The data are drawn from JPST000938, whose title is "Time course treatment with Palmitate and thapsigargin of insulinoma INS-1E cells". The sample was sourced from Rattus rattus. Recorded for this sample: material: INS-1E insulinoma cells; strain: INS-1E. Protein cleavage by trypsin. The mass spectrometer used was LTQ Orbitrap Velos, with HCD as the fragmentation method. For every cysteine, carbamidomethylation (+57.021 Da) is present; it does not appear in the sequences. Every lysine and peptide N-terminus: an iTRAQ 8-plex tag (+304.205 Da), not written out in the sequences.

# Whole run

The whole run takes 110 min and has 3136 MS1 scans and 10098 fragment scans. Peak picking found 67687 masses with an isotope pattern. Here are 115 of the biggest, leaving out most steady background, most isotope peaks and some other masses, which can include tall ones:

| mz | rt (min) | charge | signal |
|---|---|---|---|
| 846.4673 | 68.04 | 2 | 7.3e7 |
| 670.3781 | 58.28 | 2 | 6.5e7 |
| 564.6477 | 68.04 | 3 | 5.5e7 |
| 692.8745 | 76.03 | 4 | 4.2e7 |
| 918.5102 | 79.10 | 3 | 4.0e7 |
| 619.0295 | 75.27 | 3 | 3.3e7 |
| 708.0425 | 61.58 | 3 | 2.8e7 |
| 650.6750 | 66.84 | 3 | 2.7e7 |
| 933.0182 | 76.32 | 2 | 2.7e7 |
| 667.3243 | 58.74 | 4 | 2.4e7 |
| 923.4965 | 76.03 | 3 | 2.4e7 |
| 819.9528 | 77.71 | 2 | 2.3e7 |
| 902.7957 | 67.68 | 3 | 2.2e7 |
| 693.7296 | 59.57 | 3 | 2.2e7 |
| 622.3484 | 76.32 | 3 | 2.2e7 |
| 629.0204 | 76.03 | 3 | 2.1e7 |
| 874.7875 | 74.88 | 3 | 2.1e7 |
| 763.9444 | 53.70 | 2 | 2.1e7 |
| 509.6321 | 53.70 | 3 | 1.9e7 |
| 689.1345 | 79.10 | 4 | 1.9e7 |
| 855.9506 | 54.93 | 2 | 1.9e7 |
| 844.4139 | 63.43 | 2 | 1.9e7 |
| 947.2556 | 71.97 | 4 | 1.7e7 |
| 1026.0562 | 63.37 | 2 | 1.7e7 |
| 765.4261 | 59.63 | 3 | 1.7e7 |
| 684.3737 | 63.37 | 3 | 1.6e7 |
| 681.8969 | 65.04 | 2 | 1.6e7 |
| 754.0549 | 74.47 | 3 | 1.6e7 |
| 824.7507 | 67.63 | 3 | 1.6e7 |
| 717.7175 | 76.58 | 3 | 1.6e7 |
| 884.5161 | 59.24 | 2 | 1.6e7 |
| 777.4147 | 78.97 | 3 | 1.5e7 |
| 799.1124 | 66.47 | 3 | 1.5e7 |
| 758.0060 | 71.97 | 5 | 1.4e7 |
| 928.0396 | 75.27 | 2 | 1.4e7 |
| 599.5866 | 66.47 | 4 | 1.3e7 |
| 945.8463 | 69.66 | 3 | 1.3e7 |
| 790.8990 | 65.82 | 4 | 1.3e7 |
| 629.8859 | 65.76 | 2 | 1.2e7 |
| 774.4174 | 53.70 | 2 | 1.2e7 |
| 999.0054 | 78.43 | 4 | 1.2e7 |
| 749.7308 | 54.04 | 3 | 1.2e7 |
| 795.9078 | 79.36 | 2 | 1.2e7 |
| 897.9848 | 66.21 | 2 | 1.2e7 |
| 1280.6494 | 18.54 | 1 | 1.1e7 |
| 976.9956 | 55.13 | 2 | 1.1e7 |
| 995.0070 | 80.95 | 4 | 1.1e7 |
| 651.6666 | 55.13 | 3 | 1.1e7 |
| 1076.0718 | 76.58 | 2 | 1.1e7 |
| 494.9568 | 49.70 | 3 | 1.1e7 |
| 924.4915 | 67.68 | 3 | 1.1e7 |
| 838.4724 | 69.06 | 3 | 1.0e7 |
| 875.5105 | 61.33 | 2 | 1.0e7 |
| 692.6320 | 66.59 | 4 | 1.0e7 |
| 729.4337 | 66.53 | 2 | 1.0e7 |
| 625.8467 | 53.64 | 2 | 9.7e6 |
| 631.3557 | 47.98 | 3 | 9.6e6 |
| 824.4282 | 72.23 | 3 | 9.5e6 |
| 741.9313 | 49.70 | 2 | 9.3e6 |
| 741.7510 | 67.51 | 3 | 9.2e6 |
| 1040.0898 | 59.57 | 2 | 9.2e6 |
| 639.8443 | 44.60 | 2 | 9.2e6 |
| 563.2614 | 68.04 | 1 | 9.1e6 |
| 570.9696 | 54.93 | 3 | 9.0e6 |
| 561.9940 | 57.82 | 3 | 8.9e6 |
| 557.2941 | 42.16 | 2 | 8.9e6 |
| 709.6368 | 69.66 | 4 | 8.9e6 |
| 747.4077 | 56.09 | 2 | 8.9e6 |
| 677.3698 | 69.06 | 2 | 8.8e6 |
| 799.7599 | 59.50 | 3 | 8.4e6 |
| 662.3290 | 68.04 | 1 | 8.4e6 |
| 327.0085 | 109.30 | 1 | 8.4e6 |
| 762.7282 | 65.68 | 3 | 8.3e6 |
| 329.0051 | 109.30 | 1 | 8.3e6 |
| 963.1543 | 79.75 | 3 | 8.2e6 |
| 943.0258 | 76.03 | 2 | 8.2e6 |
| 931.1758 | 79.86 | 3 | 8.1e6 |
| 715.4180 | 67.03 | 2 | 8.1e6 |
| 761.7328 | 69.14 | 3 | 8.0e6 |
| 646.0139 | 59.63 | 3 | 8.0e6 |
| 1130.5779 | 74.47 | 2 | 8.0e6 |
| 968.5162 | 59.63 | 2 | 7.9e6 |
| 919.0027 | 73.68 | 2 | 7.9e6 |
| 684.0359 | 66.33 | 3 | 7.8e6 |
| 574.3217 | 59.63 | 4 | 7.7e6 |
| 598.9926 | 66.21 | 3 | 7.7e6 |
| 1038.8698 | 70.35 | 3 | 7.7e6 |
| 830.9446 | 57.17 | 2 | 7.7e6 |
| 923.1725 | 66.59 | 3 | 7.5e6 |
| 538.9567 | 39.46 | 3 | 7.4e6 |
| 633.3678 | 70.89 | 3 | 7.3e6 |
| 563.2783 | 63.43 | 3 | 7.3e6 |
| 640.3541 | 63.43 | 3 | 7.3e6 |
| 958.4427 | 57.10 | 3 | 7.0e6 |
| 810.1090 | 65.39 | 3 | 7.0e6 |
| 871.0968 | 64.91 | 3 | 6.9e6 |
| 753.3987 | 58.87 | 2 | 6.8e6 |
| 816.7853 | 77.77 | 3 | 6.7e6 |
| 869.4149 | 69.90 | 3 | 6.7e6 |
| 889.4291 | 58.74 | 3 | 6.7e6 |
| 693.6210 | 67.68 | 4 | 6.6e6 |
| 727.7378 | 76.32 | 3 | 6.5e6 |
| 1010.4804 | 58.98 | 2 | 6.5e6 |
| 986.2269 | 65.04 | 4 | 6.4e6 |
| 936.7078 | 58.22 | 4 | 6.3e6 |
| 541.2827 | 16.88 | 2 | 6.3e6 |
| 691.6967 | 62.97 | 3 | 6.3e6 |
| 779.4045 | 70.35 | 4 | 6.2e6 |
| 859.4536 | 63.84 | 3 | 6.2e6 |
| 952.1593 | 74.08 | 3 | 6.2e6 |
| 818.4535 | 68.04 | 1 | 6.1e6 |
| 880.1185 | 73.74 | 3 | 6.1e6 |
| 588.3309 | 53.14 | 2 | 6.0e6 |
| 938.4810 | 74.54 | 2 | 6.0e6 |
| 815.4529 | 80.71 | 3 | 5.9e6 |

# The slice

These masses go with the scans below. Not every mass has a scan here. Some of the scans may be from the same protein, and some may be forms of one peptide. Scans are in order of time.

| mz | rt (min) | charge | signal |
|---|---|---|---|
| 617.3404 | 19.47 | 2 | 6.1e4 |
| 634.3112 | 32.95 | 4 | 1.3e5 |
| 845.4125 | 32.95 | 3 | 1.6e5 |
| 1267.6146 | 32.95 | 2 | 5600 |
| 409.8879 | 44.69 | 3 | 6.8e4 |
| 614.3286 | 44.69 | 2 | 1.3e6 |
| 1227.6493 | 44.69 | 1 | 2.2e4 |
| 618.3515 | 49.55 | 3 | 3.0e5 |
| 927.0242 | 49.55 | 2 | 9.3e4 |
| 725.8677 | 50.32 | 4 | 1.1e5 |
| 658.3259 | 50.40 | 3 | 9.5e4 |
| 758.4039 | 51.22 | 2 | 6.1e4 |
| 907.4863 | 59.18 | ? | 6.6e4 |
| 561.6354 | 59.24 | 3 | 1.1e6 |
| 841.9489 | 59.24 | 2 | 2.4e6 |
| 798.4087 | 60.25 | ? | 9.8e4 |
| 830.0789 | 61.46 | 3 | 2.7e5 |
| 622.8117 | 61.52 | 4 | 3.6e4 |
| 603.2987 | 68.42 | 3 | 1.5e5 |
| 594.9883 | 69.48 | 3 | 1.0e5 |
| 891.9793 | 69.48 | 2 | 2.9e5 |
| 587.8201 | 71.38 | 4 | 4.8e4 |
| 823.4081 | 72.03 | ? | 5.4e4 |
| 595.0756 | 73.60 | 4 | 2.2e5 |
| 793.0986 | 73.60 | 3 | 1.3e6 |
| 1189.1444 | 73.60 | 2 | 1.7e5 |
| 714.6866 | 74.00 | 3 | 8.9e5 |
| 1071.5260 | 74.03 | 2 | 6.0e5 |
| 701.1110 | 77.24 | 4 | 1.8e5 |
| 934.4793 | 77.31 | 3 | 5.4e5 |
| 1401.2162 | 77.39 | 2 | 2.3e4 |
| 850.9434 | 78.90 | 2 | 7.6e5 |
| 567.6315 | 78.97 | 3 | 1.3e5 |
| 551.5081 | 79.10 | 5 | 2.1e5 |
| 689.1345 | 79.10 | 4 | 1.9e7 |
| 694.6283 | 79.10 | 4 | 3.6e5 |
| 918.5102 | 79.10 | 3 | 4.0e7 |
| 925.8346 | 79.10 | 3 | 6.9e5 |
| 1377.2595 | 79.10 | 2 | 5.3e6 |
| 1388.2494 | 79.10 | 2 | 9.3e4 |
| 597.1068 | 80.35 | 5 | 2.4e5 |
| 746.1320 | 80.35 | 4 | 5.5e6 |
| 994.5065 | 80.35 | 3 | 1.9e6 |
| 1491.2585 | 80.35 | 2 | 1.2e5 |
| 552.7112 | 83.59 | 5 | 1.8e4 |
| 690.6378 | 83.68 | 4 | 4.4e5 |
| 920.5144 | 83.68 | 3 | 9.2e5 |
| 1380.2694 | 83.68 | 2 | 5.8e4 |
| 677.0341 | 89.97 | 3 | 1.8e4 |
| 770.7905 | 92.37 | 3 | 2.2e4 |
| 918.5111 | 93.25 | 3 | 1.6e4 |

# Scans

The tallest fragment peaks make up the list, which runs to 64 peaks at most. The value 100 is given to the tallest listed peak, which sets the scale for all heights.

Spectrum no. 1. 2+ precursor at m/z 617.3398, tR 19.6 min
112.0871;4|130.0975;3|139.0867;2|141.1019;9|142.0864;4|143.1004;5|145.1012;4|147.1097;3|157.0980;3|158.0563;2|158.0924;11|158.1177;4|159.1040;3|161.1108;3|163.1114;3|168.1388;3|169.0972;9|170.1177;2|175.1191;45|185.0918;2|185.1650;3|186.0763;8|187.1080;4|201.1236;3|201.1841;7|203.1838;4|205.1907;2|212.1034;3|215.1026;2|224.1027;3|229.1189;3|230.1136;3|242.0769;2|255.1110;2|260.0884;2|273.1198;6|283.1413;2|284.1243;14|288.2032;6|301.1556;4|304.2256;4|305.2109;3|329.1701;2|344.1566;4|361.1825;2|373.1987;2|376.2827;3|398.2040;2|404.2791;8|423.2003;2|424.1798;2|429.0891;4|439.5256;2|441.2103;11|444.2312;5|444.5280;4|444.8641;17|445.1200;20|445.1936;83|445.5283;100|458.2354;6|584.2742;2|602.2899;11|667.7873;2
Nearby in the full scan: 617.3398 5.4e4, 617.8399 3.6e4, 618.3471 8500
Peptide call: VIDGSPADR
P(correct): 99%
Matched peaks:
112.0871  imm R-NH3
158.0924  y1-NH3
175.1191  y1
242.0769  int. DGS-H2O
260.0884  int. DGS
273.1198  y2-NH3
284.1243  int. PAD
305.2109  intact tag
344.1566  y3-NH3
361.1825  y3
376.2827  a1
404.2791  b1
441.2103  y4-NH3
458.2354  y4
584.2742  y6-H2O
602.2899  y6

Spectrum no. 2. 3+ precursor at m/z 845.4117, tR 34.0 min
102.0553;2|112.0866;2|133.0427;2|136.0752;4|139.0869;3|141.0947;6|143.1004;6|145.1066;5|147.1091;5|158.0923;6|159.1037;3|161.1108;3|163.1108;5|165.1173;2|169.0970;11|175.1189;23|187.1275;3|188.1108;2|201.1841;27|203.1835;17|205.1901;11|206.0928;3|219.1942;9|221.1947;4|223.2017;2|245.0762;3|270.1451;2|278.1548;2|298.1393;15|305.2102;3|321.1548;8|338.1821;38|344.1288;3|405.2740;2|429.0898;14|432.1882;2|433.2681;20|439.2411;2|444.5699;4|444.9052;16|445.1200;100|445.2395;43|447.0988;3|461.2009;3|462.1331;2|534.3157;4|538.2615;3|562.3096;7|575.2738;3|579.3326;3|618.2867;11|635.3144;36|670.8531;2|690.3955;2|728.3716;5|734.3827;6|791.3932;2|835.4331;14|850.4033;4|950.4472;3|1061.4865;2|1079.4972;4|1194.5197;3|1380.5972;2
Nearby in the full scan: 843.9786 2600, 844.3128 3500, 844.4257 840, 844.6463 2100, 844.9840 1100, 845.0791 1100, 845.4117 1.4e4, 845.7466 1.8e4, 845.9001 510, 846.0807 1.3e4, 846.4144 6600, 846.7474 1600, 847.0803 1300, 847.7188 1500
Peptide call: QEKCGEDEDTVPAEYR
P(correct): 99%
Matched peaks:
102.0553  imm E
112.0866  imm R-NH3
133.0427  imm C(cam)
136.0752  imm Y
158.0923  y1-NH3
175.1189  y1
298.1393  int. PAE
305.2102  intact tag
321.1548  y2-NH3
338.1821  y2
405.2740  a1
433.2681  b1
461.2009  int. PAEY
462.1331  int. CGED
534.3157  a2
538.2615  y4
562.3096  b2
618.2867  y5-NH3
635.3144  y5
670.8531  b6^2+
728.3716  b7^2+
734.3827  y6
835.4331  y7
850.4033  b9^2+
950.4472  y8
1061.4865  y9-H2O
1079.4972  y9
1194.5197  y10
1380.5972  y12

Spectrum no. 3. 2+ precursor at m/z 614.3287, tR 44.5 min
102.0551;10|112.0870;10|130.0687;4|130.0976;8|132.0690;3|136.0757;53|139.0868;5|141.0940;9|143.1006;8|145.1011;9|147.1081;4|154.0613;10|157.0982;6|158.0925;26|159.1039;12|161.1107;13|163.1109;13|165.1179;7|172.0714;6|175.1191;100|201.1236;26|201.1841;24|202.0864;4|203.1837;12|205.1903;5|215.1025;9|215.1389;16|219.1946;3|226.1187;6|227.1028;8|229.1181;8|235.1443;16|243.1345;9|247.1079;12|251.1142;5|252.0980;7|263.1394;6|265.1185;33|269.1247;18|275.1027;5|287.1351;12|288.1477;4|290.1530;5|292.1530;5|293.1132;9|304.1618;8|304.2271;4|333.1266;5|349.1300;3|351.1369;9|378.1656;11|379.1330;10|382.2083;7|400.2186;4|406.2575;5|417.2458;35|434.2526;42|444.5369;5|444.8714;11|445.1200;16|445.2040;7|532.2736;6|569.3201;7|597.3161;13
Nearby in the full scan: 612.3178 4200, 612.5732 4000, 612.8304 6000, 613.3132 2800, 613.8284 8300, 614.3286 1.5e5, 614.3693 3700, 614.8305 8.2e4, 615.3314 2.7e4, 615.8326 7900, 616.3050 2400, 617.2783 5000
Peptide call: EYVDLER
P(correct): 99%
Matched peaks:
102.0551  imm E
112.0870  imm R-NH3
136.0757  imm Y
158.0925  y1-NH3
175.1191  y1
287.1351  y2-NH3
304.1618  y2
378.1656  int. YVD
400.2186  y3-NH3
406.2575  a1
417.2458  y3
434.2526  b1
532.2736  y4
569.3201  a2
597.3161  b2

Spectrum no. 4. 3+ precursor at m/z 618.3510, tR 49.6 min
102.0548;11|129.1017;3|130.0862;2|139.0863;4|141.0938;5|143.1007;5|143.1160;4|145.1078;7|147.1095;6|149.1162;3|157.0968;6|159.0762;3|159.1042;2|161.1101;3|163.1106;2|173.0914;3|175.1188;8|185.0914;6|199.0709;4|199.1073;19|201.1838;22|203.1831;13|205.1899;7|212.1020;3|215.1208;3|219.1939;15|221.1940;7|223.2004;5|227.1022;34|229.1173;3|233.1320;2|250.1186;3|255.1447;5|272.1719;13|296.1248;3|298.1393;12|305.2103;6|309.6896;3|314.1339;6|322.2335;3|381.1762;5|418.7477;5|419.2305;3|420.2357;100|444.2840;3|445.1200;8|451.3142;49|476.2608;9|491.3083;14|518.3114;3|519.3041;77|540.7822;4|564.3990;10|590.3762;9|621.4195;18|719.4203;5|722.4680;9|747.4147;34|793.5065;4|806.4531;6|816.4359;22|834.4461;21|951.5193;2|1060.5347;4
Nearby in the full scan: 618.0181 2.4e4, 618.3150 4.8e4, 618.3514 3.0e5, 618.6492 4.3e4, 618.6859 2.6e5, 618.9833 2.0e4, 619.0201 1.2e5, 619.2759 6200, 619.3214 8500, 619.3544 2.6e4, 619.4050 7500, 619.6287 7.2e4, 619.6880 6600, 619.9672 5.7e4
Peptide call: DVVESPEATGLK
P(correct): 99%
Matched peaks:
102.0548  imm E
157.0968  int. SP-CO
159.0762  int. TG
173.0914  int. AT
185.0914  int. SP
199.1073  int. PE-CO
227.1022  int. PE
229.1173  int. VE
296.1248  int. ESP-H2O
298.1393  int. PEA
305.2103  intact tag
314.1339  int. ESP
420.2357  b1
451.3142  y1
491.3083  a2
519.3041  b2
564.3990  y2
590.3762  a3
621.4195  y3
719.4203  a4
722.4680  y4
747.4147  b4
793.5065  y5
806.4531  a5
816.4359  b5-H2O
834.4461  b5
1060.5347  b7

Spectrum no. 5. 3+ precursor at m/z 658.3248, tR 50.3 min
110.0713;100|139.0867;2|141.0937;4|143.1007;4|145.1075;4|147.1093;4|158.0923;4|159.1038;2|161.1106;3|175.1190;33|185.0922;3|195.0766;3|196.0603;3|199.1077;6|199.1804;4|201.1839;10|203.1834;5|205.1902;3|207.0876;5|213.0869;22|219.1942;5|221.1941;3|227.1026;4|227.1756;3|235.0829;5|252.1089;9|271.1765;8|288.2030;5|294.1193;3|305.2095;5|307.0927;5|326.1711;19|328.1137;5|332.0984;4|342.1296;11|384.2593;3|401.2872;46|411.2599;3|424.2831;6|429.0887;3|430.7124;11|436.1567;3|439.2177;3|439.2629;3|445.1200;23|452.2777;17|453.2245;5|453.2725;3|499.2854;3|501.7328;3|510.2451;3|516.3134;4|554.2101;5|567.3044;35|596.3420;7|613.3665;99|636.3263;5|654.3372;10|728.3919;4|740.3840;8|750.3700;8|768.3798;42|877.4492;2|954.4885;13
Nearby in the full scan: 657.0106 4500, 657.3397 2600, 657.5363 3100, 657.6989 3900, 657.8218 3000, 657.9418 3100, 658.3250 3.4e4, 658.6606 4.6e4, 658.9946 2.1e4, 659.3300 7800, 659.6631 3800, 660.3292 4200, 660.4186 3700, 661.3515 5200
Peptide call: FDSNHNPEDPDIIR
P(correct): 99%
Matched peaks:
110.0713  imm H
158.0923  y1-NH3
175.1190  y1
185.0922  int. DP-CO
199.1077  int. PE-CO
199.1804  int. II-CO
213.0869  int. DP
227.1026  int. PE
227.1756  int. II
252.1089  int. NH
271.1765  y2-NH3
288.2030  y2
305.2095  intact tag
326.1711  int. PDI
328.1137  int. DPD
342.1296  int. PED
384.2593  y3-NH3
401.2872  y3
424.2831  a1
452.2777  b1
453.2245  b5^2+
499.2854  y4-NH3
501.7328  b6-NH3^2+
510.2451  b6^2+
516.3134  y4
554.2101  int. PEDPD
567.3044  b2
596.3420  y5-NH3
613.3665  y5
636.3263  b3-H2O
654.3372  b3
728.3919  y6
740.3840  a4
750.3700  b4-H2O
768.3798  b4
954.4885  y8

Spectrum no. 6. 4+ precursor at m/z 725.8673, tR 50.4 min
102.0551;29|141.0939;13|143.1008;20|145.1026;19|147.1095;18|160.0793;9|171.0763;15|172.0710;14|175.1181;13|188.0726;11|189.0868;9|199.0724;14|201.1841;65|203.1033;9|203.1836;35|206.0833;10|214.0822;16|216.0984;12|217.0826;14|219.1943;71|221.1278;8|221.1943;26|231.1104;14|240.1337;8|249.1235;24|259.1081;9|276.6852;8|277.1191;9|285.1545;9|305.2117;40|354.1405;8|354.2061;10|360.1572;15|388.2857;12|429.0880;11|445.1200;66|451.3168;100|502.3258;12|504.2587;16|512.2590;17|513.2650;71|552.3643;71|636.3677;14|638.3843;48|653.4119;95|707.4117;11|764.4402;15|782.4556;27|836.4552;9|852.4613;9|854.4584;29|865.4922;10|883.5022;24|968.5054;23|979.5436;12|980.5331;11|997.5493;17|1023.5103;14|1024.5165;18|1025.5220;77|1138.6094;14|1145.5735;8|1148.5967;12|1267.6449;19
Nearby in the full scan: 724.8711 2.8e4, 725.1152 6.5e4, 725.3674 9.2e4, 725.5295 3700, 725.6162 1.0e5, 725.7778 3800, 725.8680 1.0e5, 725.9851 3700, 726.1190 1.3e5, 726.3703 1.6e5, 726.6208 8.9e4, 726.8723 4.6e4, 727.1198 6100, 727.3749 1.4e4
Peptide call: not identified

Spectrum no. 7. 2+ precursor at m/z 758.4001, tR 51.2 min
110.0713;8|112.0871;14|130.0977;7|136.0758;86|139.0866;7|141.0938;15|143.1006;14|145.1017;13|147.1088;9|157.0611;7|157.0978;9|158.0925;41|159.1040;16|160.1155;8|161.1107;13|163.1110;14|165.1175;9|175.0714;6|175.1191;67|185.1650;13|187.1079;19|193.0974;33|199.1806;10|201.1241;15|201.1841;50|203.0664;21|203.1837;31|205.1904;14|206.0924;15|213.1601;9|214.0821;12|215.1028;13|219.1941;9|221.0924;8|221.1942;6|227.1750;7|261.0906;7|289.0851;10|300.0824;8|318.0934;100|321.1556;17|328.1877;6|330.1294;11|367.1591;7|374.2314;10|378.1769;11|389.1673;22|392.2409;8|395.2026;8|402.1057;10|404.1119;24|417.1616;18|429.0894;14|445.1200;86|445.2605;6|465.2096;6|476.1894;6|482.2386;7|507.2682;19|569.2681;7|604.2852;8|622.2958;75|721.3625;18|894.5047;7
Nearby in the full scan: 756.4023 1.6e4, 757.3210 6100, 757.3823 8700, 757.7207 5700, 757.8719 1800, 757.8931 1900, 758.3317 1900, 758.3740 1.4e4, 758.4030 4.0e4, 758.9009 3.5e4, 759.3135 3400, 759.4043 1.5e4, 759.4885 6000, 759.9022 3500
Peptide call: SDDVILSSGYR
P(correct): 99%
Matched peaks:
112.0871  imm R-NH3
136.0758  imm Y
158.0925  y1-NH3
175.1191  y1
321.1556  y2-NH3
328.1877  int. DVI
330.1294  int. DDV
378.1769  y3-NH3
392.2409  b1
395.2026  y3
465.2096  y4-NH3
482.2386  y4
507.2682  b2
569.2681  y5
604.2852  b3-H2O
622.2958  b3
721.3625  b4
894.5047  y8

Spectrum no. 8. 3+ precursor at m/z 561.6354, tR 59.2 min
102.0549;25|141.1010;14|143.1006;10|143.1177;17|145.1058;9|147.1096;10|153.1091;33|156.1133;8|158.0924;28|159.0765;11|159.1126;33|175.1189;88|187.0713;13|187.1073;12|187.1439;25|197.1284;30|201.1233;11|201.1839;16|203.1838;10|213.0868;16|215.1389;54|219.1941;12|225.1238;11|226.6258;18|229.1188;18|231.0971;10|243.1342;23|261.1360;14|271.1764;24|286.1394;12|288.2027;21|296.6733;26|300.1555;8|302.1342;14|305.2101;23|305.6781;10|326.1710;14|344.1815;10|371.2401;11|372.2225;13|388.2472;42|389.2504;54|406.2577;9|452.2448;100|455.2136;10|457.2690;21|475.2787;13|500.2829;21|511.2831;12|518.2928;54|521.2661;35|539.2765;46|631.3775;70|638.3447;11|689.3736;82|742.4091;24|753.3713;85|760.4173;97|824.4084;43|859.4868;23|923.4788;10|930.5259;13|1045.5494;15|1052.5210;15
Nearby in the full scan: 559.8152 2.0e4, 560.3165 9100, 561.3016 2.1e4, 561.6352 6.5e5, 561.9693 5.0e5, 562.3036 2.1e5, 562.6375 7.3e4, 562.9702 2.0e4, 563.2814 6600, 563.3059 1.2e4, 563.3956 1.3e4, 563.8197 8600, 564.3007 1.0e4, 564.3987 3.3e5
Peptide call: M[Oxidation]SVDAVEIETLR
P(correct): 99%
Matched peaks:
102.0549  imm E
158.0924  y1-NH3
159.0765  int. DA-CO
159.1126  int. SV-CO
175.1189  y1
187.0713  int. DA
187.1073  int. SV
187.1439  int. TL-CO
197.1284  int. TL-H2O
201.1233  int. VE-CO
213.0868  int. ET-H2O
215.1389  int. TL
225.1238  int. EI-H2O
229.1188  int. VE
231.0971  int. ET
243.1342  int. EI
271.1764  y2-NH3
286.1394  int. VDA
288.2027  y2
300.1555  int. AVE
302.1342  int. SVD
305.2101  intact tag
326.1710  int. IET-H2O
344.1815  int. IET
371.2401  y3-H2O
372.2225  y3-NH3
389.2504  y3
452.2448  b1
457.2690  int. IETL
475.2787  b2-CH4SO
500.2829  y4-H2O
511.2831  a2
518.2928  y4
521.2661  b2-H2O
539.2765  b2
631.3775  y5
638.3447  b3
689.3736  b4-CH4SO
742.4091  y6-H2O
753.3713  b4
760.4173  y6
824.4084  b5
859.4868  y7
923.4788  b6
930.5259  y8
1045.5494  y9
1052.5210  b7

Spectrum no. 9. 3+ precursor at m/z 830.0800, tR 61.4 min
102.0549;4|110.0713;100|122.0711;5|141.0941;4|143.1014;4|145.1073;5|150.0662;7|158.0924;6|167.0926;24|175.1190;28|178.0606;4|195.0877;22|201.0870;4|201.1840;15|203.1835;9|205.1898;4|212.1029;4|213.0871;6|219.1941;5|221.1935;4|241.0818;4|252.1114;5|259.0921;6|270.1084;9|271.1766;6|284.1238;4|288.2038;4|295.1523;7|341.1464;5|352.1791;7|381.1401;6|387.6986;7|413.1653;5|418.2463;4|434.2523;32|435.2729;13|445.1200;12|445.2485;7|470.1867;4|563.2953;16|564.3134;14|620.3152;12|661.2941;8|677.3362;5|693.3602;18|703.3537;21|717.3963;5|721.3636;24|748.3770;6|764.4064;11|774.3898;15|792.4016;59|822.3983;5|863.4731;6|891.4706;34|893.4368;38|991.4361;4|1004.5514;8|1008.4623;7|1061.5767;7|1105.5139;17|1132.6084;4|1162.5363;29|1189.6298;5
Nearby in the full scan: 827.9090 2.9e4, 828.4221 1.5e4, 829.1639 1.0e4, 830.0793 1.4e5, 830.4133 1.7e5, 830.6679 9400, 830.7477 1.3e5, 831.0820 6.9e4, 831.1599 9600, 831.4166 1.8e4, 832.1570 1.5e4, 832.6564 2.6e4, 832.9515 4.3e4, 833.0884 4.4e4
Peptide call: EEGTAVLGAGHGPDAEEEFLR
P(correct): 99%
Matched peaks:
102.0549  imm E
110.0713  imm H
158.0924  y1-NH3
167.0926  int. GH-CO
175.1190  y1
195.0877  int. GH
201.0870  int. AE
213.0871  int. PD
241.0818  int. EE-H2O
252.1114  int. GHG
259.0921  int. EE
270.1084  int. GPD
271.1766  y2-NH3
284.1238  int. PDA
288.2038  y2
341.1464  int. GPDA
413.1653  int. PDAE
418.2463  y3-NH3
434.2523  b1
435.2729  y3
563.2953  b2
564.3134  y4
620.3152  b3
693.3602  y5
703.3537  b4-H2O
721.3636  b4
764.4064  a5
774.3898  b5-H2O
792.4016  b5
822.3983  y6
863.4731  a6
891.4706  b6
893.4368  y7
991.4361  y8-NH3
1004.5514  b7
1008.4623  y8
1061.5767  b8
1105.5139  y9
1132.6084  b9
1162.5363  y10
1189.6298  b10

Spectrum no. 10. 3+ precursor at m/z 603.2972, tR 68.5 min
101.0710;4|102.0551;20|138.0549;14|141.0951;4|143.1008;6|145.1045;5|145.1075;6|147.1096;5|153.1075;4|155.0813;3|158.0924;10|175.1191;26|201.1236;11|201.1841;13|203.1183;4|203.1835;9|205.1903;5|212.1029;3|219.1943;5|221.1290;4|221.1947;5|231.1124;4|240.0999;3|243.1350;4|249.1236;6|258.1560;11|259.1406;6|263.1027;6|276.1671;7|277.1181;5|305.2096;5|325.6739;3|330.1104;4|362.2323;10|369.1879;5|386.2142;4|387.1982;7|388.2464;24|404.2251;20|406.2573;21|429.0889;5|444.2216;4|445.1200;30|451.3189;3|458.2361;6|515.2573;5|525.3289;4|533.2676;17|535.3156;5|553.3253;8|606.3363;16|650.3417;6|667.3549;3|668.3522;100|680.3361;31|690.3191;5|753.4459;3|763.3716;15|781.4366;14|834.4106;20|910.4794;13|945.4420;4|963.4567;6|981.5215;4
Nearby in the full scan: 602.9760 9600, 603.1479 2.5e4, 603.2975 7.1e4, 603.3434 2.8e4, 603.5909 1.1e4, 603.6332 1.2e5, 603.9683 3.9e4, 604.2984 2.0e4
Peptide call: TFDLEAM[Oxidation]FEQTR
P(correct): 99%
Matched peaks:
101.0710  imm Q
102.0551  imm E
158.0924  y1-NH3
175.1191  y1
243.1350  int. LE
249.1236  int. FE-CO
258.1560  y2-H2O
259.1406  y2-NH3
263.1027  int. FD
276.1671  y2
277.1181  int. FE
305.2096  intact tag
386.2142  y3-H2O
387.1982  y3-NH3
404.2251  y3
406.2573  b1
515.2573  y4-H2O
525.3289  a2
533.2676  y4
535.3156  b2-H2O
553.3253  b2
650.3417  b3-H2O
668.3522  b3
680.3361  y5
753.4459  a4
763.3716  y6-CH4SO
781.4366  b4
834.4106  y7-CH4SO
910.4794  b5
963.4567  y8-CH4SO
981.5215  b6

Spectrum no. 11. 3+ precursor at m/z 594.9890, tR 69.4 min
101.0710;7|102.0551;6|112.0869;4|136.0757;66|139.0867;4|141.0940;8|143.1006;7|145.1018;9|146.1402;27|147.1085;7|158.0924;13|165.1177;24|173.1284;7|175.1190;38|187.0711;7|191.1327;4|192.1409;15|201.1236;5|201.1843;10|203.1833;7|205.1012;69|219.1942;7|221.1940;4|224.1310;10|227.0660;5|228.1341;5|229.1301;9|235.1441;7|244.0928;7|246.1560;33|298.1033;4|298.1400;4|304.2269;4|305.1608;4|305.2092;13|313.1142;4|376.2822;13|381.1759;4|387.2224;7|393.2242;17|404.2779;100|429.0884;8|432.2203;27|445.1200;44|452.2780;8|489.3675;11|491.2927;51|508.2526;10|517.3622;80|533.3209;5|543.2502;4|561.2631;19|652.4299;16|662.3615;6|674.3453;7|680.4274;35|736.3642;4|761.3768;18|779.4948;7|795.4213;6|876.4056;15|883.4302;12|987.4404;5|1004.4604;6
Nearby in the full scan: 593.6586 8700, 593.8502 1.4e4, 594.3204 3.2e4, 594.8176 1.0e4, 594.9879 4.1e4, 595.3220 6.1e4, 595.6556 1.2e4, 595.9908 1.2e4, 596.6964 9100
Peptide call: VLYVQDSLEGEAR
P(correct): 99%
Matched peaks:
101.0710  imm Q
102.0551  imm E
112.0869  imm R-NH3
136.0757  imm Y
158.0924  y1-NH3
173.1284  int. SL-CO
175.1190  y1
187.0711  int. EG
201.1236  int. SL
228.1341  int. VQ
229.1301  y2-NH3
244.0928  int. QD
246.1560  y2
305.2092  intact tag
376.2822  a1
404.2779  b1
432.2203  y4
489.3675  a2
517.3622  b2
543.2502  y5-H2O
561.2631  y5
652.4299  a3
674.3453  y6
680.4274  b3
761.3768  y7
779.4948  b4
876.4056  y8
987.4404  y9-NH3
1004.4604  y9
Probably mixed in: FLDDAFR/2 at m/z 594.32, with y3 393.2242, y4 508.2526, y6 736.3642, b4 795.4213

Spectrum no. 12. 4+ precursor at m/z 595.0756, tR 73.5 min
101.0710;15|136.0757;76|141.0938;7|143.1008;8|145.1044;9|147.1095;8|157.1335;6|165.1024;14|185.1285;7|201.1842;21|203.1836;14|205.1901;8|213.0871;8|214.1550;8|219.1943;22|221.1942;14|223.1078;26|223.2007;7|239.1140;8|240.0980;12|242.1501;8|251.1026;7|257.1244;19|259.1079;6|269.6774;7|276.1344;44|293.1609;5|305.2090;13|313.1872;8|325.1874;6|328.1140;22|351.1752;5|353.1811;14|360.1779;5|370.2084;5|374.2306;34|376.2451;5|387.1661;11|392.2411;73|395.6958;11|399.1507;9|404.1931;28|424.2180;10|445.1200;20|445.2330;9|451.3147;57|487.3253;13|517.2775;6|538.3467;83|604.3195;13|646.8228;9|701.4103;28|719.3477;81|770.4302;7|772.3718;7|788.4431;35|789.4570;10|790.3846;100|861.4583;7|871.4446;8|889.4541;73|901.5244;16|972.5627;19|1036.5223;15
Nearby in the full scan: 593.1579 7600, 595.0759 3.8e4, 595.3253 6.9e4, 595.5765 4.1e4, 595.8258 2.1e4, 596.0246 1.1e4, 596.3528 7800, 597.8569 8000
Peptide call: SPDDAVFQQIALSYSK
P(correct): 99%
Matched peaks:
101.0710  imm Q
136.0757  imm Y
157.1335  int. IA-CO
185.1285  int. IA
213.0871  int. PD
214.1550  int. QI-CO
223.1078  int. SY-CO
242.1501  int. QI
251.1026  int. SY
257.1244  int. QQ
269.6774  y2^2+
276.1344  int. FQ
305.2090  intact tag
313.1872  int. QIA
328.1140  int. PDD
370.2084  int. QQI
392.2411  b1
399.1507  int. PDDA
404.1931  int. FQQ
451.3147  y1
517.2775  int. FQQI
538.3467  y2
604.3195  b3
701.4103  y3
719.3477  b4
770.4302  y4-H2O
772.3718  b5-H2O
788.4431  y4
789.4570  y4 M+1
790.3846  b5
861.4583  a6
871.4446  b6-H2O
889.4541  b6
901.5244  y5
972.5627  y6
1036.5223  b7

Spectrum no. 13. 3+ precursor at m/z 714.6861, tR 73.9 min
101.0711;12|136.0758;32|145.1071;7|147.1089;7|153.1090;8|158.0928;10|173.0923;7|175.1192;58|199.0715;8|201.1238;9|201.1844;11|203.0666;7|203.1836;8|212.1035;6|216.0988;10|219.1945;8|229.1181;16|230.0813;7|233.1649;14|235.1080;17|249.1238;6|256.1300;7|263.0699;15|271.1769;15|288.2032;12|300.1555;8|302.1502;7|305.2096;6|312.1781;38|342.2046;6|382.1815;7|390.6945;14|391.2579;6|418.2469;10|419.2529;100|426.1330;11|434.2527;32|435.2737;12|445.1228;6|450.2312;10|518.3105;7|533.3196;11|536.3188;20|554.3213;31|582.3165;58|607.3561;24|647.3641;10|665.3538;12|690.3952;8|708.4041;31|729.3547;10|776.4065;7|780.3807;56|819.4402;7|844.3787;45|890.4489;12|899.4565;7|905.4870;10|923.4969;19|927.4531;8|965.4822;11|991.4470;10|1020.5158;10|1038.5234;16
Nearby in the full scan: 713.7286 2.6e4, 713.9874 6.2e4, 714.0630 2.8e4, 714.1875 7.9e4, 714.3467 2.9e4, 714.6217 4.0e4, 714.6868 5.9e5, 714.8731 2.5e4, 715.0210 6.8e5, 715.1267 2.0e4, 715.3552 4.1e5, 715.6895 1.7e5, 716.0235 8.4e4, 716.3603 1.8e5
Peptide call: NYM[Oxidation]DFLDSQTATFIR
P(correct): 99%
Matched peaks:
101.0711  imm Q
136.0758  imm Y
158.0928  y1-NH3
173.0923  int. TA
175.1192  y1
201.1238  int. LD-CO
203.0666  int. DS
216.0988  int. SQ
229.1181  int. LD
249.1238  int. TF
263.0699  int. M[Oxidation]D
271.1769  y2-NH3
288.2032  y2
305.2096  intact tag
391.2579  a1
418.2469  y3-NH3
419.2529  b1
426.1330  int. YM[Oxidation]D
435.2737  y3
518.3105  y4-H2O
536.3188  y4
554.3213  a2
582.3165  b2
607.3561  y5
665.3538  b3-CH4SO
690.3952  y6-H2O
708.4041  y6
729.3547  b3
780.3807  b4-CH4SO
819.4402  y7-NH3
844.3787  b4
905.4870  y8-H2O
923.4969  y8
927.4531  b5-CH4SO
991.4470  b5
1020.5158  y9-H2O
1038.5234  y9
Probably mixed in: EVNENFAIDLIAQQPVNEVDHR/4 at m/z 714.37, with y2 312.1781, b2 533.3196, b3 647.3641, b4 776.4065, b5 890.4489, y8 965.4822

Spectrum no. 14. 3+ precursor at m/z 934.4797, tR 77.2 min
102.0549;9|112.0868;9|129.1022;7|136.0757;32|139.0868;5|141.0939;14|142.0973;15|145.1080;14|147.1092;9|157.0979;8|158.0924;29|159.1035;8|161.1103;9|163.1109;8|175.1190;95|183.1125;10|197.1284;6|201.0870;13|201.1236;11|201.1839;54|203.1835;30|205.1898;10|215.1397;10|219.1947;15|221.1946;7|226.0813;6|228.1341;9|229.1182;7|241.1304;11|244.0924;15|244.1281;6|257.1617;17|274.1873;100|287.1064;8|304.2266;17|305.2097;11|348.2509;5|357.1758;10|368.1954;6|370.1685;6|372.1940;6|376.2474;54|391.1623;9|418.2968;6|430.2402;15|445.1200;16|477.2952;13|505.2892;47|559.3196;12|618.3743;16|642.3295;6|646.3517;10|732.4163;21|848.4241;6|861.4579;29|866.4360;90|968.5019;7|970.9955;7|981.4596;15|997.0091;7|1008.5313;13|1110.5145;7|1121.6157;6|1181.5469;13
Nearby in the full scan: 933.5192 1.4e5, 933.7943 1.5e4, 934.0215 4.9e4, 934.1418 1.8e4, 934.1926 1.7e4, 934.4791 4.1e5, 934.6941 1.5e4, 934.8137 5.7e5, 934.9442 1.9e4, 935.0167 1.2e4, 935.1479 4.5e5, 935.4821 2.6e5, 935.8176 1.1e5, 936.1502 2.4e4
Peptide call: AELNEFLTRELAEDGYSGVEVR
P(correct): 99%
Matched peaks:
102.0549  imm E
112.0868  imm R-NH3
129.1022  int. GV-CO
136.0757  imm Y
157.0979  int. GV
158.0924  y1-NH3
175.1190  y1
197.1284  int. LT-H2O
201.0870  int. AE
201.1236  int. VE-CO
215.1397  int. LT
226.0813  int. NE-H2O
228.1341  int. LN
229.1182  int. VE
244.0924  int. NE
244.1281  int. SGV
257.1617  y2-NH3
274.1873  y2
305.2097  intact tag
348.2509  a1
357.1758  int. ELN
376.2474  b1
391.1623  int. NEF
477.2952  a2
505.2892  b2
559.3196  y5
618.3743  b3
646.3517  y6
732.4163  b4
848.4241  y8-H2O
861.4579  b5
866.4360  y8
968.5019  b14^2+
970.9955  y17^2+
981.4596  y9
997.0091  b15^2+
1008.5313  b6
1110.5145  y10
1121.6157  b7
1181.5469  y11

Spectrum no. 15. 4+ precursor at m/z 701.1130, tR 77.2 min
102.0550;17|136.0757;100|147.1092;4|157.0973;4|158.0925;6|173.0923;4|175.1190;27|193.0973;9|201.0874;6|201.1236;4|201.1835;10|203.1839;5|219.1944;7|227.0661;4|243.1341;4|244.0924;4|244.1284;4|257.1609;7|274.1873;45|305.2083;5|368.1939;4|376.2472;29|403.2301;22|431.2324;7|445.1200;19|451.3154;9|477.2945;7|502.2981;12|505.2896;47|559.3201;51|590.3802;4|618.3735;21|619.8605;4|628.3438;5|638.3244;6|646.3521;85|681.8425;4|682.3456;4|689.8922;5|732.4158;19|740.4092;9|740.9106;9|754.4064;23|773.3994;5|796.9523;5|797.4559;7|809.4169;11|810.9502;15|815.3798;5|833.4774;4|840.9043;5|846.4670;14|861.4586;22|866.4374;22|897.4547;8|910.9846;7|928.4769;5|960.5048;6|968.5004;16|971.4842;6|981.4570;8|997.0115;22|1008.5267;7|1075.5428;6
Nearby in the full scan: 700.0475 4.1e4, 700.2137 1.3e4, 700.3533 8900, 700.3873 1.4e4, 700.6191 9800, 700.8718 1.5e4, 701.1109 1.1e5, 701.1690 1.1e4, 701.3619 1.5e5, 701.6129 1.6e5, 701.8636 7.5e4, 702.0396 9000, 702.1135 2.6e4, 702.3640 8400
Same neutral mass as scan 14, at another charge and at about the same time. The peaks in common include that scan's b14^2+, b15^2+, y1, y2, y5, y6, y8 and y9.
Peptide call: AELNEFLTRELAEDGYSGVEVR
P(correct): 99%
Matched peaks:
102.0550  imm E
136.0757  imm Y
157.0973  int. GV
158.0925  y1-NH3
173.0923  int. AE-CO
175.1190  y1
201.0874  int. AE
243.1341  int. EL
244.0924  int. NE
244.1284  int. SGV
257.1609  y2-NH3
274.1873  y2
305.2083  intact tag
376.2472  b1
403.2301  y3
477.2945  a2
502.2981  y4
505.2896  b2
559.3201  y5
590.3802  a3
618.3735  b3
628.3438  y6-H2O
646.3521  y6
689.8922  b9^2+
732.4158  b4
754.4064  b10^2+
809.4169  y7
810.9502  b11^2+
833.4774  a5
840.9043  y15^2+
846.4670  b12^2+
861.4586  b5
866.4374  y8
897.4547  y16^2+
910.9846  b13^2+
968.5004  b14^2+
981.4570  y9
997.0115  b15^2+
1008.5267  b6

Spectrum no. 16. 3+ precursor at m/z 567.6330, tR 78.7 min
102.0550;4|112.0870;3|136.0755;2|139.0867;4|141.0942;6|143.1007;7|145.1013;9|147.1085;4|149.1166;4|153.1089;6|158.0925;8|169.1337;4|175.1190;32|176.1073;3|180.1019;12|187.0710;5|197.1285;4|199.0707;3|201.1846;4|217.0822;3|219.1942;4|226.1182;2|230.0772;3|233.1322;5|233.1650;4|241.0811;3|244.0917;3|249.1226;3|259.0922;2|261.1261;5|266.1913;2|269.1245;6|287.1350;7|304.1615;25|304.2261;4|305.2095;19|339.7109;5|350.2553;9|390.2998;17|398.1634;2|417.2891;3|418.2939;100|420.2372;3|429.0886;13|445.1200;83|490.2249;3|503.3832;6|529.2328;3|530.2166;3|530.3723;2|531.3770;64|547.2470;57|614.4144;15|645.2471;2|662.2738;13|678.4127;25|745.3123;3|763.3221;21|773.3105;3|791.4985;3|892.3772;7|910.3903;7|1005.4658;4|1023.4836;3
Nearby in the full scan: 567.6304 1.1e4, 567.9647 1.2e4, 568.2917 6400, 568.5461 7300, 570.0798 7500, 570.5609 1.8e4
Peptide call: IIM[Oxidation]LFTDGGEER
P(correct): 99%
Matched peaks:
102.0550  imm E
112.0870  imm R-NH3
158.0925  y1-NH3
175.1190  y1
187.0710  int. GE
199.0707  int. TD-H2O
217.0822  int. TD
230.0772  int. DGG
233.1322  int. IM[Oxidation]-CO
241.0811  int. EE-H2O
244.0917  int. GGE
249.1226  int. FT
259.0922  int. EE
261.1261  int. IM[Oxidation]
287.1350  y2-NH3
304.1615  y2
305.2095  intact tag
390.2998  a1
418.2939  b1
490.2249  y4
503.3832  a2
529.2328  y5-H2O
530.2166  y5-NH3
531.3770  b2
547.2470  y5
614.4144  b3-CH4SO
645.2471  y6-NH3
662.2738  y6
678.4127  b3
745.3123  y7-H2O
763.3221  y7
791.4985  b4
892.3772  y8-H2O
910.3903  y8
1005.4658  y9-H2O
1023.4836  y9

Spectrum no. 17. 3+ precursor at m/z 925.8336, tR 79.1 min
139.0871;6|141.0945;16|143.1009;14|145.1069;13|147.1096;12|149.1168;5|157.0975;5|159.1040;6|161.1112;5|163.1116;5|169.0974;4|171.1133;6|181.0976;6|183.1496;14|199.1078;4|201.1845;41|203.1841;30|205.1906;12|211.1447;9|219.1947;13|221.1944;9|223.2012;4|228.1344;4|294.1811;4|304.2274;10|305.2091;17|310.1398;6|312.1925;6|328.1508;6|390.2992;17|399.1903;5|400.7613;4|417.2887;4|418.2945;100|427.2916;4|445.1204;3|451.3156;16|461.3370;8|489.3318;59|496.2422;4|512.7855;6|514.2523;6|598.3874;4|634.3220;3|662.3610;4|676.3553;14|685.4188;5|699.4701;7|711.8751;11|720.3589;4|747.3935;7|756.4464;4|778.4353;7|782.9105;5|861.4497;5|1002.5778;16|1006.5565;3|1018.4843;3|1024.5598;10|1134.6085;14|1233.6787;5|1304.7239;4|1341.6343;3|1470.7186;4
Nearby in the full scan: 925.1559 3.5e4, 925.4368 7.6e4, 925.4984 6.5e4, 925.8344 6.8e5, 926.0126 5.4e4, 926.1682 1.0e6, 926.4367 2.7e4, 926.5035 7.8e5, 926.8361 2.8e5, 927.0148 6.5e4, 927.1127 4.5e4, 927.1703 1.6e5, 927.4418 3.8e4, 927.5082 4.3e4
Peptide call: LAPITSDPTEAAAVGAVEASFK and a sodium ion in place of a proton (+21.982 Da), position not fixed by the fragments
P(correct): 90%
Matched peaks:
228.1344  int. AVG
294.1811  int. PIT-H2O
305.2091  intact tag
310.1398  int. PTE-H2O
312.1925  int. PIT
328.1508  int. PTE
390.2992  a1
399.1903  int. PTEA
418.2945  b1
451.3156  y1
461.3370  a2
489.3318  b2
514.2523  int. PITSD
598.3874  y2
685.4188  y3
699.4701  b4
756.4464  y4
1002.5778  b7
1006.5565  y6
1134.6085  y8
1233.6787  y9
1304.7239  y10

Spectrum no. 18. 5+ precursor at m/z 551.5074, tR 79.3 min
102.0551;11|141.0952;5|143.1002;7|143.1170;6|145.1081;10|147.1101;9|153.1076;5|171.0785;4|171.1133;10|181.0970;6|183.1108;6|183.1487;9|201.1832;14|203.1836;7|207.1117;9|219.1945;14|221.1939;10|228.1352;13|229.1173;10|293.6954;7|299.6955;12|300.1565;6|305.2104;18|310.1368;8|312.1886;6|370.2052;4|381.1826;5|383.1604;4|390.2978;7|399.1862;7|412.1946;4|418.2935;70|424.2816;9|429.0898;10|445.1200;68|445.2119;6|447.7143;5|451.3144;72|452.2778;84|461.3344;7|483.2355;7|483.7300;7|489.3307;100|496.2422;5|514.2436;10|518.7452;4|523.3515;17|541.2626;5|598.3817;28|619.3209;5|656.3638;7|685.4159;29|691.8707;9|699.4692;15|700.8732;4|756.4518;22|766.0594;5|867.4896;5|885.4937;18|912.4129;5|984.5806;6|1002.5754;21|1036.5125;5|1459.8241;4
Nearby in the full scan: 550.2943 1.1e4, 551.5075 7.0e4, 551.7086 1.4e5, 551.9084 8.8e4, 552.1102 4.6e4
Compared with scan 17, the neutral mass is about 21.98 Da lighter. The peaks in common include scan 17's b1, b2, b4, b7, y1, y2, y3 and y4.
Peptide call: LAPITSDPTEAAAVGAVEASFK
P(correct): 90%
Matched peaks:
102.0551  imm E
143.1170  int. AV-CO
171.1133  int. AV
228.1352  int. AVG
229.1173  int. VE
299.6955  y2^2+
300.1565  int. AVE
305.2104  intact tag
312.1886  int. PIT
390.2978  a1
399.1862  int. PTEA
418.2935  b1
451.3144  y1
461.3344  a2
489.3307  b2
514.2436  int. PITSD
541.2626  int. PTEAAA
598.3817  y2
685.4159  y3
699.4692  b4
756.4518  y4
867.4896  y5-H2O
885.4937  y5
1002.5754  b7

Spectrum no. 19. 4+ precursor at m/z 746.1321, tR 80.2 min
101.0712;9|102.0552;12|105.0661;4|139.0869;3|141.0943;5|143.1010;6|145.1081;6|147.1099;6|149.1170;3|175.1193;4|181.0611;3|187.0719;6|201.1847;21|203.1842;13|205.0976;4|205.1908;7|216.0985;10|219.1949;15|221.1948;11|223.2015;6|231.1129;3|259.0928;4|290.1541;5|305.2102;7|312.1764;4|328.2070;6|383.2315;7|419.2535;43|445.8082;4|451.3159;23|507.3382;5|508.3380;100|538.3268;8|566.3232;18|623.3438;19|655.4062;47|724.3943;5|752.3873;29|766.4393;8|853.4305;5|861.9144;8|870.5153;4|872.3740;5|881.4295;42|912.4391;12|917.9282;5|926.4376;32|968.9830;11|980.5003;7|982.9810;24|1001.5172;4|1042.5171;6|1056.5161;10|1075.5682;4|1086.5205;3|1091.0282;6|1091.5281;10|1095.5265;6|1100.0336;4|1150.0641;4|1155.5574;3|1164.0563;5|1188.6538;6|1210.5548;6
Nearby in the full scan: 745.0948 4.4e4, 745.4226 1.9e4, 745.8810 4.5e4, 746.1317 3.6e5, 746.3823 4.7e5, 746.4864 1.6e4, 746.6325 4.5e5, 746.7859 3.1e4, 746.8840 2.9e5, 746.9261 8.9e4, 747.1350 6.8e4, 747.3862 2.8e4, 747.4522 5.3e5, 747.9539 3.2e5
Peptide call: NFGEEVDDENLRELFSQFGK
P(correct): 99%
Matched peaks:
101.0712  imm Q
102.0552  imm E
187.0719  int. GE
205.0976  int. FG
216.0985  int. SQ
259.0928  int. EE
305.2102  intact tag
328.2070  y3^2+
419.2535  b1
451.3159  y1
508.3380  y2
538.3268  a2
566.3232  b2
623.3438  b3
655.4062  y3
724.3943  a4
752.3873  b4
766.4393  y4-NH3
853.4305  a5
861.9144  b12^2+
881.4295  b5
917.9282  b13-NH3^2+
926.4376  b13^2+
980.5003  b6
982.9810  b14^2+
1001.5172  y14^2+
1056.5161  b15^2+
1091.0282  b16-H2O^2+
1091.5281  b16-NH3^2+
1095.5265  b7
1100.0336  b16^2+
1155.5574  b17-NH3^2+
1164.0563  b17^2+
1210.5548  b8

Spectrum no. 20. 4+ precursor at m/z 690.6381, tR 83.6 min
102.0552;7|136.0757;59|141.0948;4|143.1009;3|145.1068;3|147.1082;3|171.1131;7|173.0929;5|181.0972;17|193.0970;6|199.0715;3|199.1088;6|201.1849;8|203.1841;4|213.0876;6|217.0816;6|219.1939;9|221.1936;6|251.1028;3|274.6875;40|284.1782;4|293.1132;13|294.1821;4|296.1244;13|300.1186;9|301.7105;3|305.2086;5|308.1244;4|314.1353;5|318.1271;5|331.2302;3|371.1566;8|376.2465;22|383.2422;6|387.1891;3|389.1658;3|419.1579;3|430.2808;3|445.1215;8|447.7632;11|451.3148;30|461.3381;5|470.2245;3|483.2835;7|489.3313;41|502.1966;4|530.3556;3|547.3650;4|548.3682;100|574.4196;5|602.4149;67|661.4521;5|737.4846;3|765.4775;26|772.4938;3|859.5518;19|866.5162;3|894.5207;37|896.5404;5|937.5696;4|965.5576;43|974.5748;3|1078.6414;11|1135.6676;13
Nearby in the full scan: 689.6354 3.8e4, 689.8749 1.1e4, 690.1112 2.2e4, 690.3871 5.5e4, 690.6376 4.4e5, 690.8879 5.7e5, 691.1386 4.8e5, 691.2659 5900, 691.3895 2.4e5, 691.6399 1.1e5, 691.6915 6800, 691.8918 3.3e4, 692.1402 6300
Peptide call: ALLYEAIGYSETAVDPTLPK
P(correct): 99%
Matched peaks:
102.0552  imm E
136.0757  imm Y
171.1131  int. IG
173.0929  int. TA
181.0972  int. PT-H2O
199.0715  int. SE-H2O
199.1088  int. PT
213.0876  int. DP
217.0816  int. SE
251.1028  int. YS
274.6875  y2^2+
293.1132  int. YE
296.1244  int. DPT-H2O
300.1186  int. SET-H2O
305.2086  intact tag
308.1244  int. GYS
314.1353  int. DPT
318.1271  int. SET
331.2302  y3^2+
376.2465  b1
387.1891  int. TAVD
389.1658  int. SETA
430.2808  y5^2+
451.3148  y1
461.3381  a2
489.3313  b2
530.3556  y2-H2O
548.3682  y2
574.4196  a3
602.4149  b3
661.4521  y3
737.4846  a4
765.4775  b4
859.5518  y5
866.5162  a5
894.5207  b5
937.5696  a6
965.5576  b6
974.5748  y6
1078.6414  b7
1135.6676  b8

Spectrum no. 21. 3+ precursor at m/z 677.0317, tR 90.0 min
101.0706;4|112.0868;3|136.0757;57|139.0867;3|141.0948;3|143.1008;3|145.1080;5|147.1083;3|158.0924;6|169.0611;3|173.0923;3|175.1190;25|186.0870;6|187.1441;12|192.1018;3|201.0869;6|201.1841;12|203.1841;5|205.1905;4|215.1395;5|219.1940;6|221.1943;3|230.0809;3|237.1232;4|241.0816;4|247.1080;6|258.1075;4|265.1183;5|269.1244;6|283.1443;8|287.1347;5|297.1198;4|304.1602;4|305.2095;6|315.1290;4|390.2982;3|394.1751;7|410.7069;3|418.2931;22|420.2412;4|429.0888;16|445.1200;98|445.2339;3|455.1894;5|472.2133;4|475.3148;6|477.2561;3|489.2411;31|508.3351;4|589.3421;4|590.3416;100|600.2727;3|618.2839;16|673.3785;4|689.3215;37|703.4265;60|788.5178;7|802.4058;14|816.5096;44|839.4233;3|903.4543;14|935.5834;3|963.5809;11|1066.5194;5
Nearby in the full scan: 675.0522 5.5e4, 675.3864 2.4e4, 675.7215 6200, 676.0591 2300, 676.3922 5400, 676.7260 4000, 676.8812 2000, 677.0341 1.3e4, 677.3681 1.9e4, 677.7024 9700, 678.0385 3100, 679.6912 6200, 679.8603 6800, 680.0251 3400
Peptide call: LGDLLFYTIAEGQER
P(correct): 99%
Matched peaks:
101.0706  imm Q
112.0868  imm R-NH3
136.0757  imm Y
158.0924  y1-NH3
173.0923  int. AE-CO
175.1190  y1
186.0870  int. GQ
187.1441  int. TI-CO
201.0869  int. AE
215.1395  int. TI
237.1232  int. YT-CO
247.1080  int. YT-H2O
258.1075  int. QE
265.1183  int. YT
287.1347  y2-NH3
297.1198  int. EGQ-H2O
304.1602  y2
305.2095  intact tag
315.1290  int. EGQ
390.2982  a1
418.2931  b1
472.2133  y4-NH3
475.3148  b2
489.2411  y4
590.3416  b3
600.2727  y5-H2O
618.2839  y5
689.3215  y6
703.4265  b4
788.5178  a5
802.4058  y7
816.5096  b5
903.4543  y8
935.5834  a6
963.5809  b6
1066.5194  y9

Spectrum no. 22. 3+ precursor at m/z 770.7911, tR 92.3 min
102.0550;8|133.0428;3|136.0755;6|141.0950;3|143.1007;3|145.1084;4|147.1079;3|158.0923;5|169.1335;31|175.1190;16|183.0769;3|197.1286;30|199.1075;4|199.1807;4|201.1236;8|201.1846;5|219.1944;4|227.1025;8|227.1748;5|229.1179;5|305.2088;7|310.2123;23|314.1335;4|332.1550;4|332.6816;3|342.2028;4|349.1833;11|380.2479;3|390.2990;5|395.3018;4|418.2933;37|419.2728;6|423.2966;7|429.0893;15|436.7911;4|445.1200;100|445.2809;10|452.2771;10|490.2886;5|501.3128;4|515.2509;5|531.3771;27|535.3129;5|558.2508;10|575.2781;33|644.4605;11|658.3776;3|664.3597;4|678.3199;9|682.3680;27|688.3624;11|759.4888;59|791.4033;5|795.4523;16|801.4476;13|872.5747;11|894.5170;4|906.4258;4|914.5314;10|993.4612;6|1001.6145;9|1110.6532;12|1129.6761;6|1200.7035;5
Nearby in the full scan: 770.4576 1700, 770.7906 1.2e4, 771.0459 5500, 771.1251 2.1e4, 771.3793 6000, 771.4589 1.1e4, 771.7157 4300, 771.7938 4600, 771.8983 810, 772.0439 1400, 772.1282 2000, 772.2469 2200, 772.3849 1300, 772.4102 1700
Peptide call: ILLDIEAGAPVLLIPESSR
P(correct): 99%
Matched peaks:
102.0550  imm E
158.0923  y1-NH3
169.1335  int. PV-CO
175.1190  y1
197.1286  int. PV
199.1075  int. PE-CO
199.1807  int. LL-CO
201.1236  int. LD-CO
227.1025  int. PE
227.1748  int. LL
229.1179  int. LD
305.2088  intact tag
310.2123  int. PVL
314.1335  int. PES
332.1550  y3-NH3
342.2028  int. LLD
349.1833  y3
390.2990  a1
418.2933  b1
423.2966  int. PVLL
531.3771  b2
558.2508  y5-NH3
575.2781  y5
644.4605  b3
688.3624  y6
759.4888  b4
801.4476  y7
872.5747  b5
914.5314  y8
1001.6145  b6
1110.6532  y10
1129.6761  b8
1200.7035  b9

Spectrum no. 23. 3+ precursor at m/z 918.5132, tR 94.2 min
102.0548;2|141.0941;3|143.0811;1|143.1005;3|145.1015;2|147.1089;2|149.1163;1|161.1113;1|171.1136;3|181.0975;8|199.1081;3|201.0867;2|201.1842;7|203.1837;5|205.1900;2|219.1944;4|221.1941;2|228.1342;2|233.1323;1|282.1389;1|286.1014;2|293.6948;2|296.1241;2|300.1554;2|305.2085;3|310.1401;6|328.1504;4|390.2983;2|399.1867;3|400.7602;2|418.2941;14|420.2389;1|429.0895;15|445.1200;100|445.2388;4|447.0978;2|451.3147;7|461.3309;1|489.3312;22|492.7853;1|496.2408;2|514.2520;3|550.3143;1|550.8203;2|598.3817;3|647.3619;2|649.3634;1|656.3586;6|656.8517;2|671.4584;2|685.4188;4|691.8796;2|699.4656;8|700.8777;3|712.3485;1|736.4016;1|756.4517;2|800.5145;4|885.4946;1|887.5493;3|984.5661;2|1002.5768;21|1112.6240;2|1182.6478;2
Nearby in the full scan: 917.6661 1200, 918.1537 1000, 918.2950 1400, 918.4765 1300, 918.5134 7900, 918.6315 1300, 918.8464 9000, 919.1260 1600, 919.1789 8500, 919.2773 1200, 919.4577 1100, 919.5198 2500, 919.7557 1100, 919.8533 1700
The same neutral mass as scan 18, in a different charge state, but 15 min later. Recurring here: scan 18's b2, b4, b7, y1, y2, y3, y4 and y5.
Peptide call: LAPITSDPTEAAAVGAVEASFK
P(correct): 99%
Matched peaks:
102.0548  imm E
228.1342  int. AVG
282.1389  int. AVE-H2O
300.1554  int. AVE
305.2085  intact tag
310.1401  int. PTE-H2O
328.1504  int. PTE
390.2983  a1
399.1867  int. PTEA
418.2941  b1
451.3147  y1
461.3309  a2
489.3312  b2
492.7853  y6^2+
514.2520  int. PITSD
598.3817  y2
685.4188  y3
699.4656  b4
756.4517  y4
800.5145  b5
885.4946  y5
887.5493  b6
984.5661  y6
1002.5768  b7
1112.6240  y8
1182.6478  b9-H2O

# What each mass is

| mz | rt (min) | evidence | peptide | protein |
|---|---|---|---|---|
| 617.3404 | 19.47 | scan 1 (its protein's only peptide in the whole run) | VIDGSPADR | Magi3 (rests on one peptide) |
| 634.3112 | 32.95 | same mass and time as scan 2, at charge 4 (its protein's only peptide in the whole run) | QEKCGEDEDTVPAEYR | Cast (rests on one peptide) |
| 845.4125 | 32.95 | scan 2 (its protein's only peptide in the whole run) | QEKCGEDEDTVPAEYR | Cast (rests on one peptide) |
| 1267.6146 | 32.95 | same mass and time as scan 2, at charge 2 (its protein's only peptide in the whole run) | QEKCGEDEDTVPAEYR | Cast (rests on one peptide) |
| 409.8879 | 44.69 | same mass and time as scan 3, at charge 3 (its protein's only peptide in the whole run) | EYVDLER | Cbfb (rests on one peptide) |
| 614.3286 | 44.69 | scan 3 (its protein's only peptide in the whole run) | EYVDLER | Cbfb (rests on one peptide) |
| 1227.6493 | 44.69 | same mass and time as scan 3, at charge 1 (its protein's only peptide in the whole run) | EYVDLER | Cbfb (rests on one peptide) |
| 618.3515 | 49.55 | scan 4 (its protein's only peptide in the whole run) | DVVESPEATGLK | Tmem130 (rests on one peptide) |
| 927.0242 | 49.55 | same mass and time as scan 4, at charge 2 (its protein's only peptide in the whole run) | DVVESPEATGLK | Tmem130 (rests on one peptide) |
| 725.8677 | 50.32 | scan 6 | unknown | - |
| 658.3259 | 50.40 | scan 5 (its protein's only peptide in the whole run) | FDSNHNPEDPDIIR | Erbin (rests on one peptide) |
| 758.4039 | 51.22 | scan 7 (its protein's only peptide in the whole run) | SDDVILSSGYR | Acsm3 (rests on one peptide) |
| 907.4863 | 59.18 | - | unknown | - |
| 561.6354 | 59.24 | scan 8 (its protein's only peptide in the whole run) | M[Oxidation]SVDAVEIETLR | Gtf2i (rests on one peptide) |
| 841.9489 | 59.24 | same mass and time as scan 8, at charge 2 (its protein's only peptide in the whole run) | M[Oxidation]SVDAVEIETLR | Gtf2i (rests on one peptide) |
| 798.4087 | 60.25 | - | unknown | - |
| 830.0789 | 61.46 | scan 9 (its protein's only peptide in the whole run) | EEGTAVLGAGHGPDAEEEFLR | Fam98c (rests on one peptide) |
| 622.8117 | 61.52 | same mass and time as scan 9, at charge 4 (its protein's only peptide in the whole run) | EEGTAVLGAGHGPDAEEEFLR | Fam98c (rests on one peptide) |
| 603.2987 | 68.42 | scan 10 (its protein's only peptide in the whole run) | TFDLEAM[Oxidation]FEQTR | Wdr70 (rests on one peptide) |
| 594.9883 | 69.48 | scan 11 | VLYVQDSLEGEAR | Prep |
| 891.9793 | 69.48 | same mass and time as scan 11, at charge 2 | VLYVQDSLEGEAR | Prep |
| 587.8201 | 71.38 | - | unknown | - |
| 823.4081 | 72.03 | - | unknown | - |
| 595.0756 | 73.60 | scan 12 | SPDDAVFQQIALSYSK | Cpd |
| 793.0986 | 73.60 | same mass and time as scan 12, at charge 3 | SPDDAVFQQIALSYSK | Cpd |
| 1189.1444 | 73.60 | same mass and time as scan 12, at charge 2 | SPDDAVFQQIALSYSK | Cpd |
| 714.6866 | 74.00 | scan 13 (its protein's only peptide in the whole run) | NYM[Oxidation]DFLDSQTATFIR | Elp1 (rests on one peptide) |
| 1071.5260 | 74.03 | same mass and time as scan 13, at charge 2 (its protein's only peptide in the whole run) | NYM[Oxidation]DFLDSQTATFIR | Elp1 (rests on one peptide) |
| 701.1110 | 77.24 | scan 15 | AELNEFLTRELAEDGYSGVEVR | Rps3 |
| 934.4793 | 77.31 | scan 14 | AELNEFLTRELAEDGYSGVEVR | Rps3 |
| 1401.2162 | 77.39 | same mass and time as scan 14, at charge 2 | AELNEFLTRELAEDGYSGVEVR | Rps3 |
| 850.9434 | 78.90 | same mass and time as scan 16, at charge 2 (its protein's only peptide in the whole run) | IIM[Oxidation]LFTDGGEER | Cacna2d1 (rests on one peptide) |
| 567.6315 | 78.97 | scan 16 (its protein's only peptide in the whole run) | IIM[Oxidation]LFTDGGEER | Cacna2d1 (rests on one peptide) |
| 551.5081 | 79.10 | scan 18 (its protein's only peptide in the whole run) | LAPITSDPTEAAAVGAVEASFK | Pkm (rests on one peptide) |
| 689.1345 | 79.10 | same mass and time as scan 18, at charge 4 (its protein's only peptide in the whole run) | LAPITSDPTEAAAVGAVEASFK | Pkm (rests on one peptide) |
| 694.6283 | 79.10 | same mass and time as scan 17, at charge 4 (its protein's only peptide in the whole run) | LAPITSDPTEAAAVGAVEASFK with a sodium ion in place of a proton (+21.982 Da); the site is not settled | Pkm (rests on one peptide) |
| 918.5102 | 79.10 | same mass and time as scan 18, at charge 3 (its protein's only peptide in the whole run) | LAPITSDPTEAAAVGAVEASFK | Pkm (rests on one peptide) |
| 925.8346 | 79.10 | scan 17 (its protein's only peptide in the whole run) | LAPITSDPTEAAAVGAVEASFK + a sodium ion in place of a proton (+21.982 Da) (site open) | Pkm (rests on one peptide) |
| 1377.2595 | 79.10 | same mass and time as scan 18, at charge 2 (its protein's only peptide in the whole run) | LAPITSDPTEAAAVGAVEASFK | Pkm (rests on one peptide) |
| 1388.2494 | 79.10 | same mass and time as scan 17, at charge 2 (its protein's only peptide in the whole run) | LAPITSDPTEAAAVGAVEASFK + a sodium ion in place of a proton (+21.982 Da) (site open) | Pkm (rests on one peptide) |
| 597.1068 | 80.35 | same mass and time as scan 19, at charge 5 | NFGEEVDDENLRELFSQFGK | a variant or close relative of Pabpc1 |
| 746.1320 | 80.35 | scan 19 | NFGEEVDDENLRELFSQFGK | a variant or close relative of Pabpc1 |
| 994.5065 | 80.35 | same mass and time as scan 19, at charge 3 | NFGEEVDDENLRELFSQFGK | a variant or close relative of Pabpc1 |
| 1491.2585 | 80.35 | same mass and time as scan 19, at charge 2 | NFGEEVDDENLRELFSQFGK | a variant or close relative of Pabpc1 |
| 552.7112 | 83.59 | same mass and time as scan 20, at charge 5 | ALLYEAIGYSETAVDPTLPK | Vps13a |
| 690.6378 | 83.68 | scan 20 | ALLYEAIGYSETAVDPTLPK | Vps13a |
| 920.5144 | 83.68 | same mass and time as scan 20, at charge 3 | ALLYEAIGYSETAVDPTLPK | Vps13a |
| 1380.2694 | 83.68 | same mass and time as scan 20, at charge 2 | ALLYEAIGYSETAVDPTLPK | Vps13a |
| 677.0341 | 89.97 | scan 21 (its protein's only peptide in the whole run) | LGDLLFYTIAEGQER | Gls2 (rests on one peptide) |
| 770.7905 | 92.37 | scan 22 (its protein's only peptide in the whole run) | ILLDIEAGAPVLLIPESSR | Vps13d (rests on one peptide) |
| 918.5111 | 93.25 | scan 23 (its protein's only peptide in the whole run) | LAPITSDPTEAAAVGAVEASFK | Pkm (rests on one peptide) |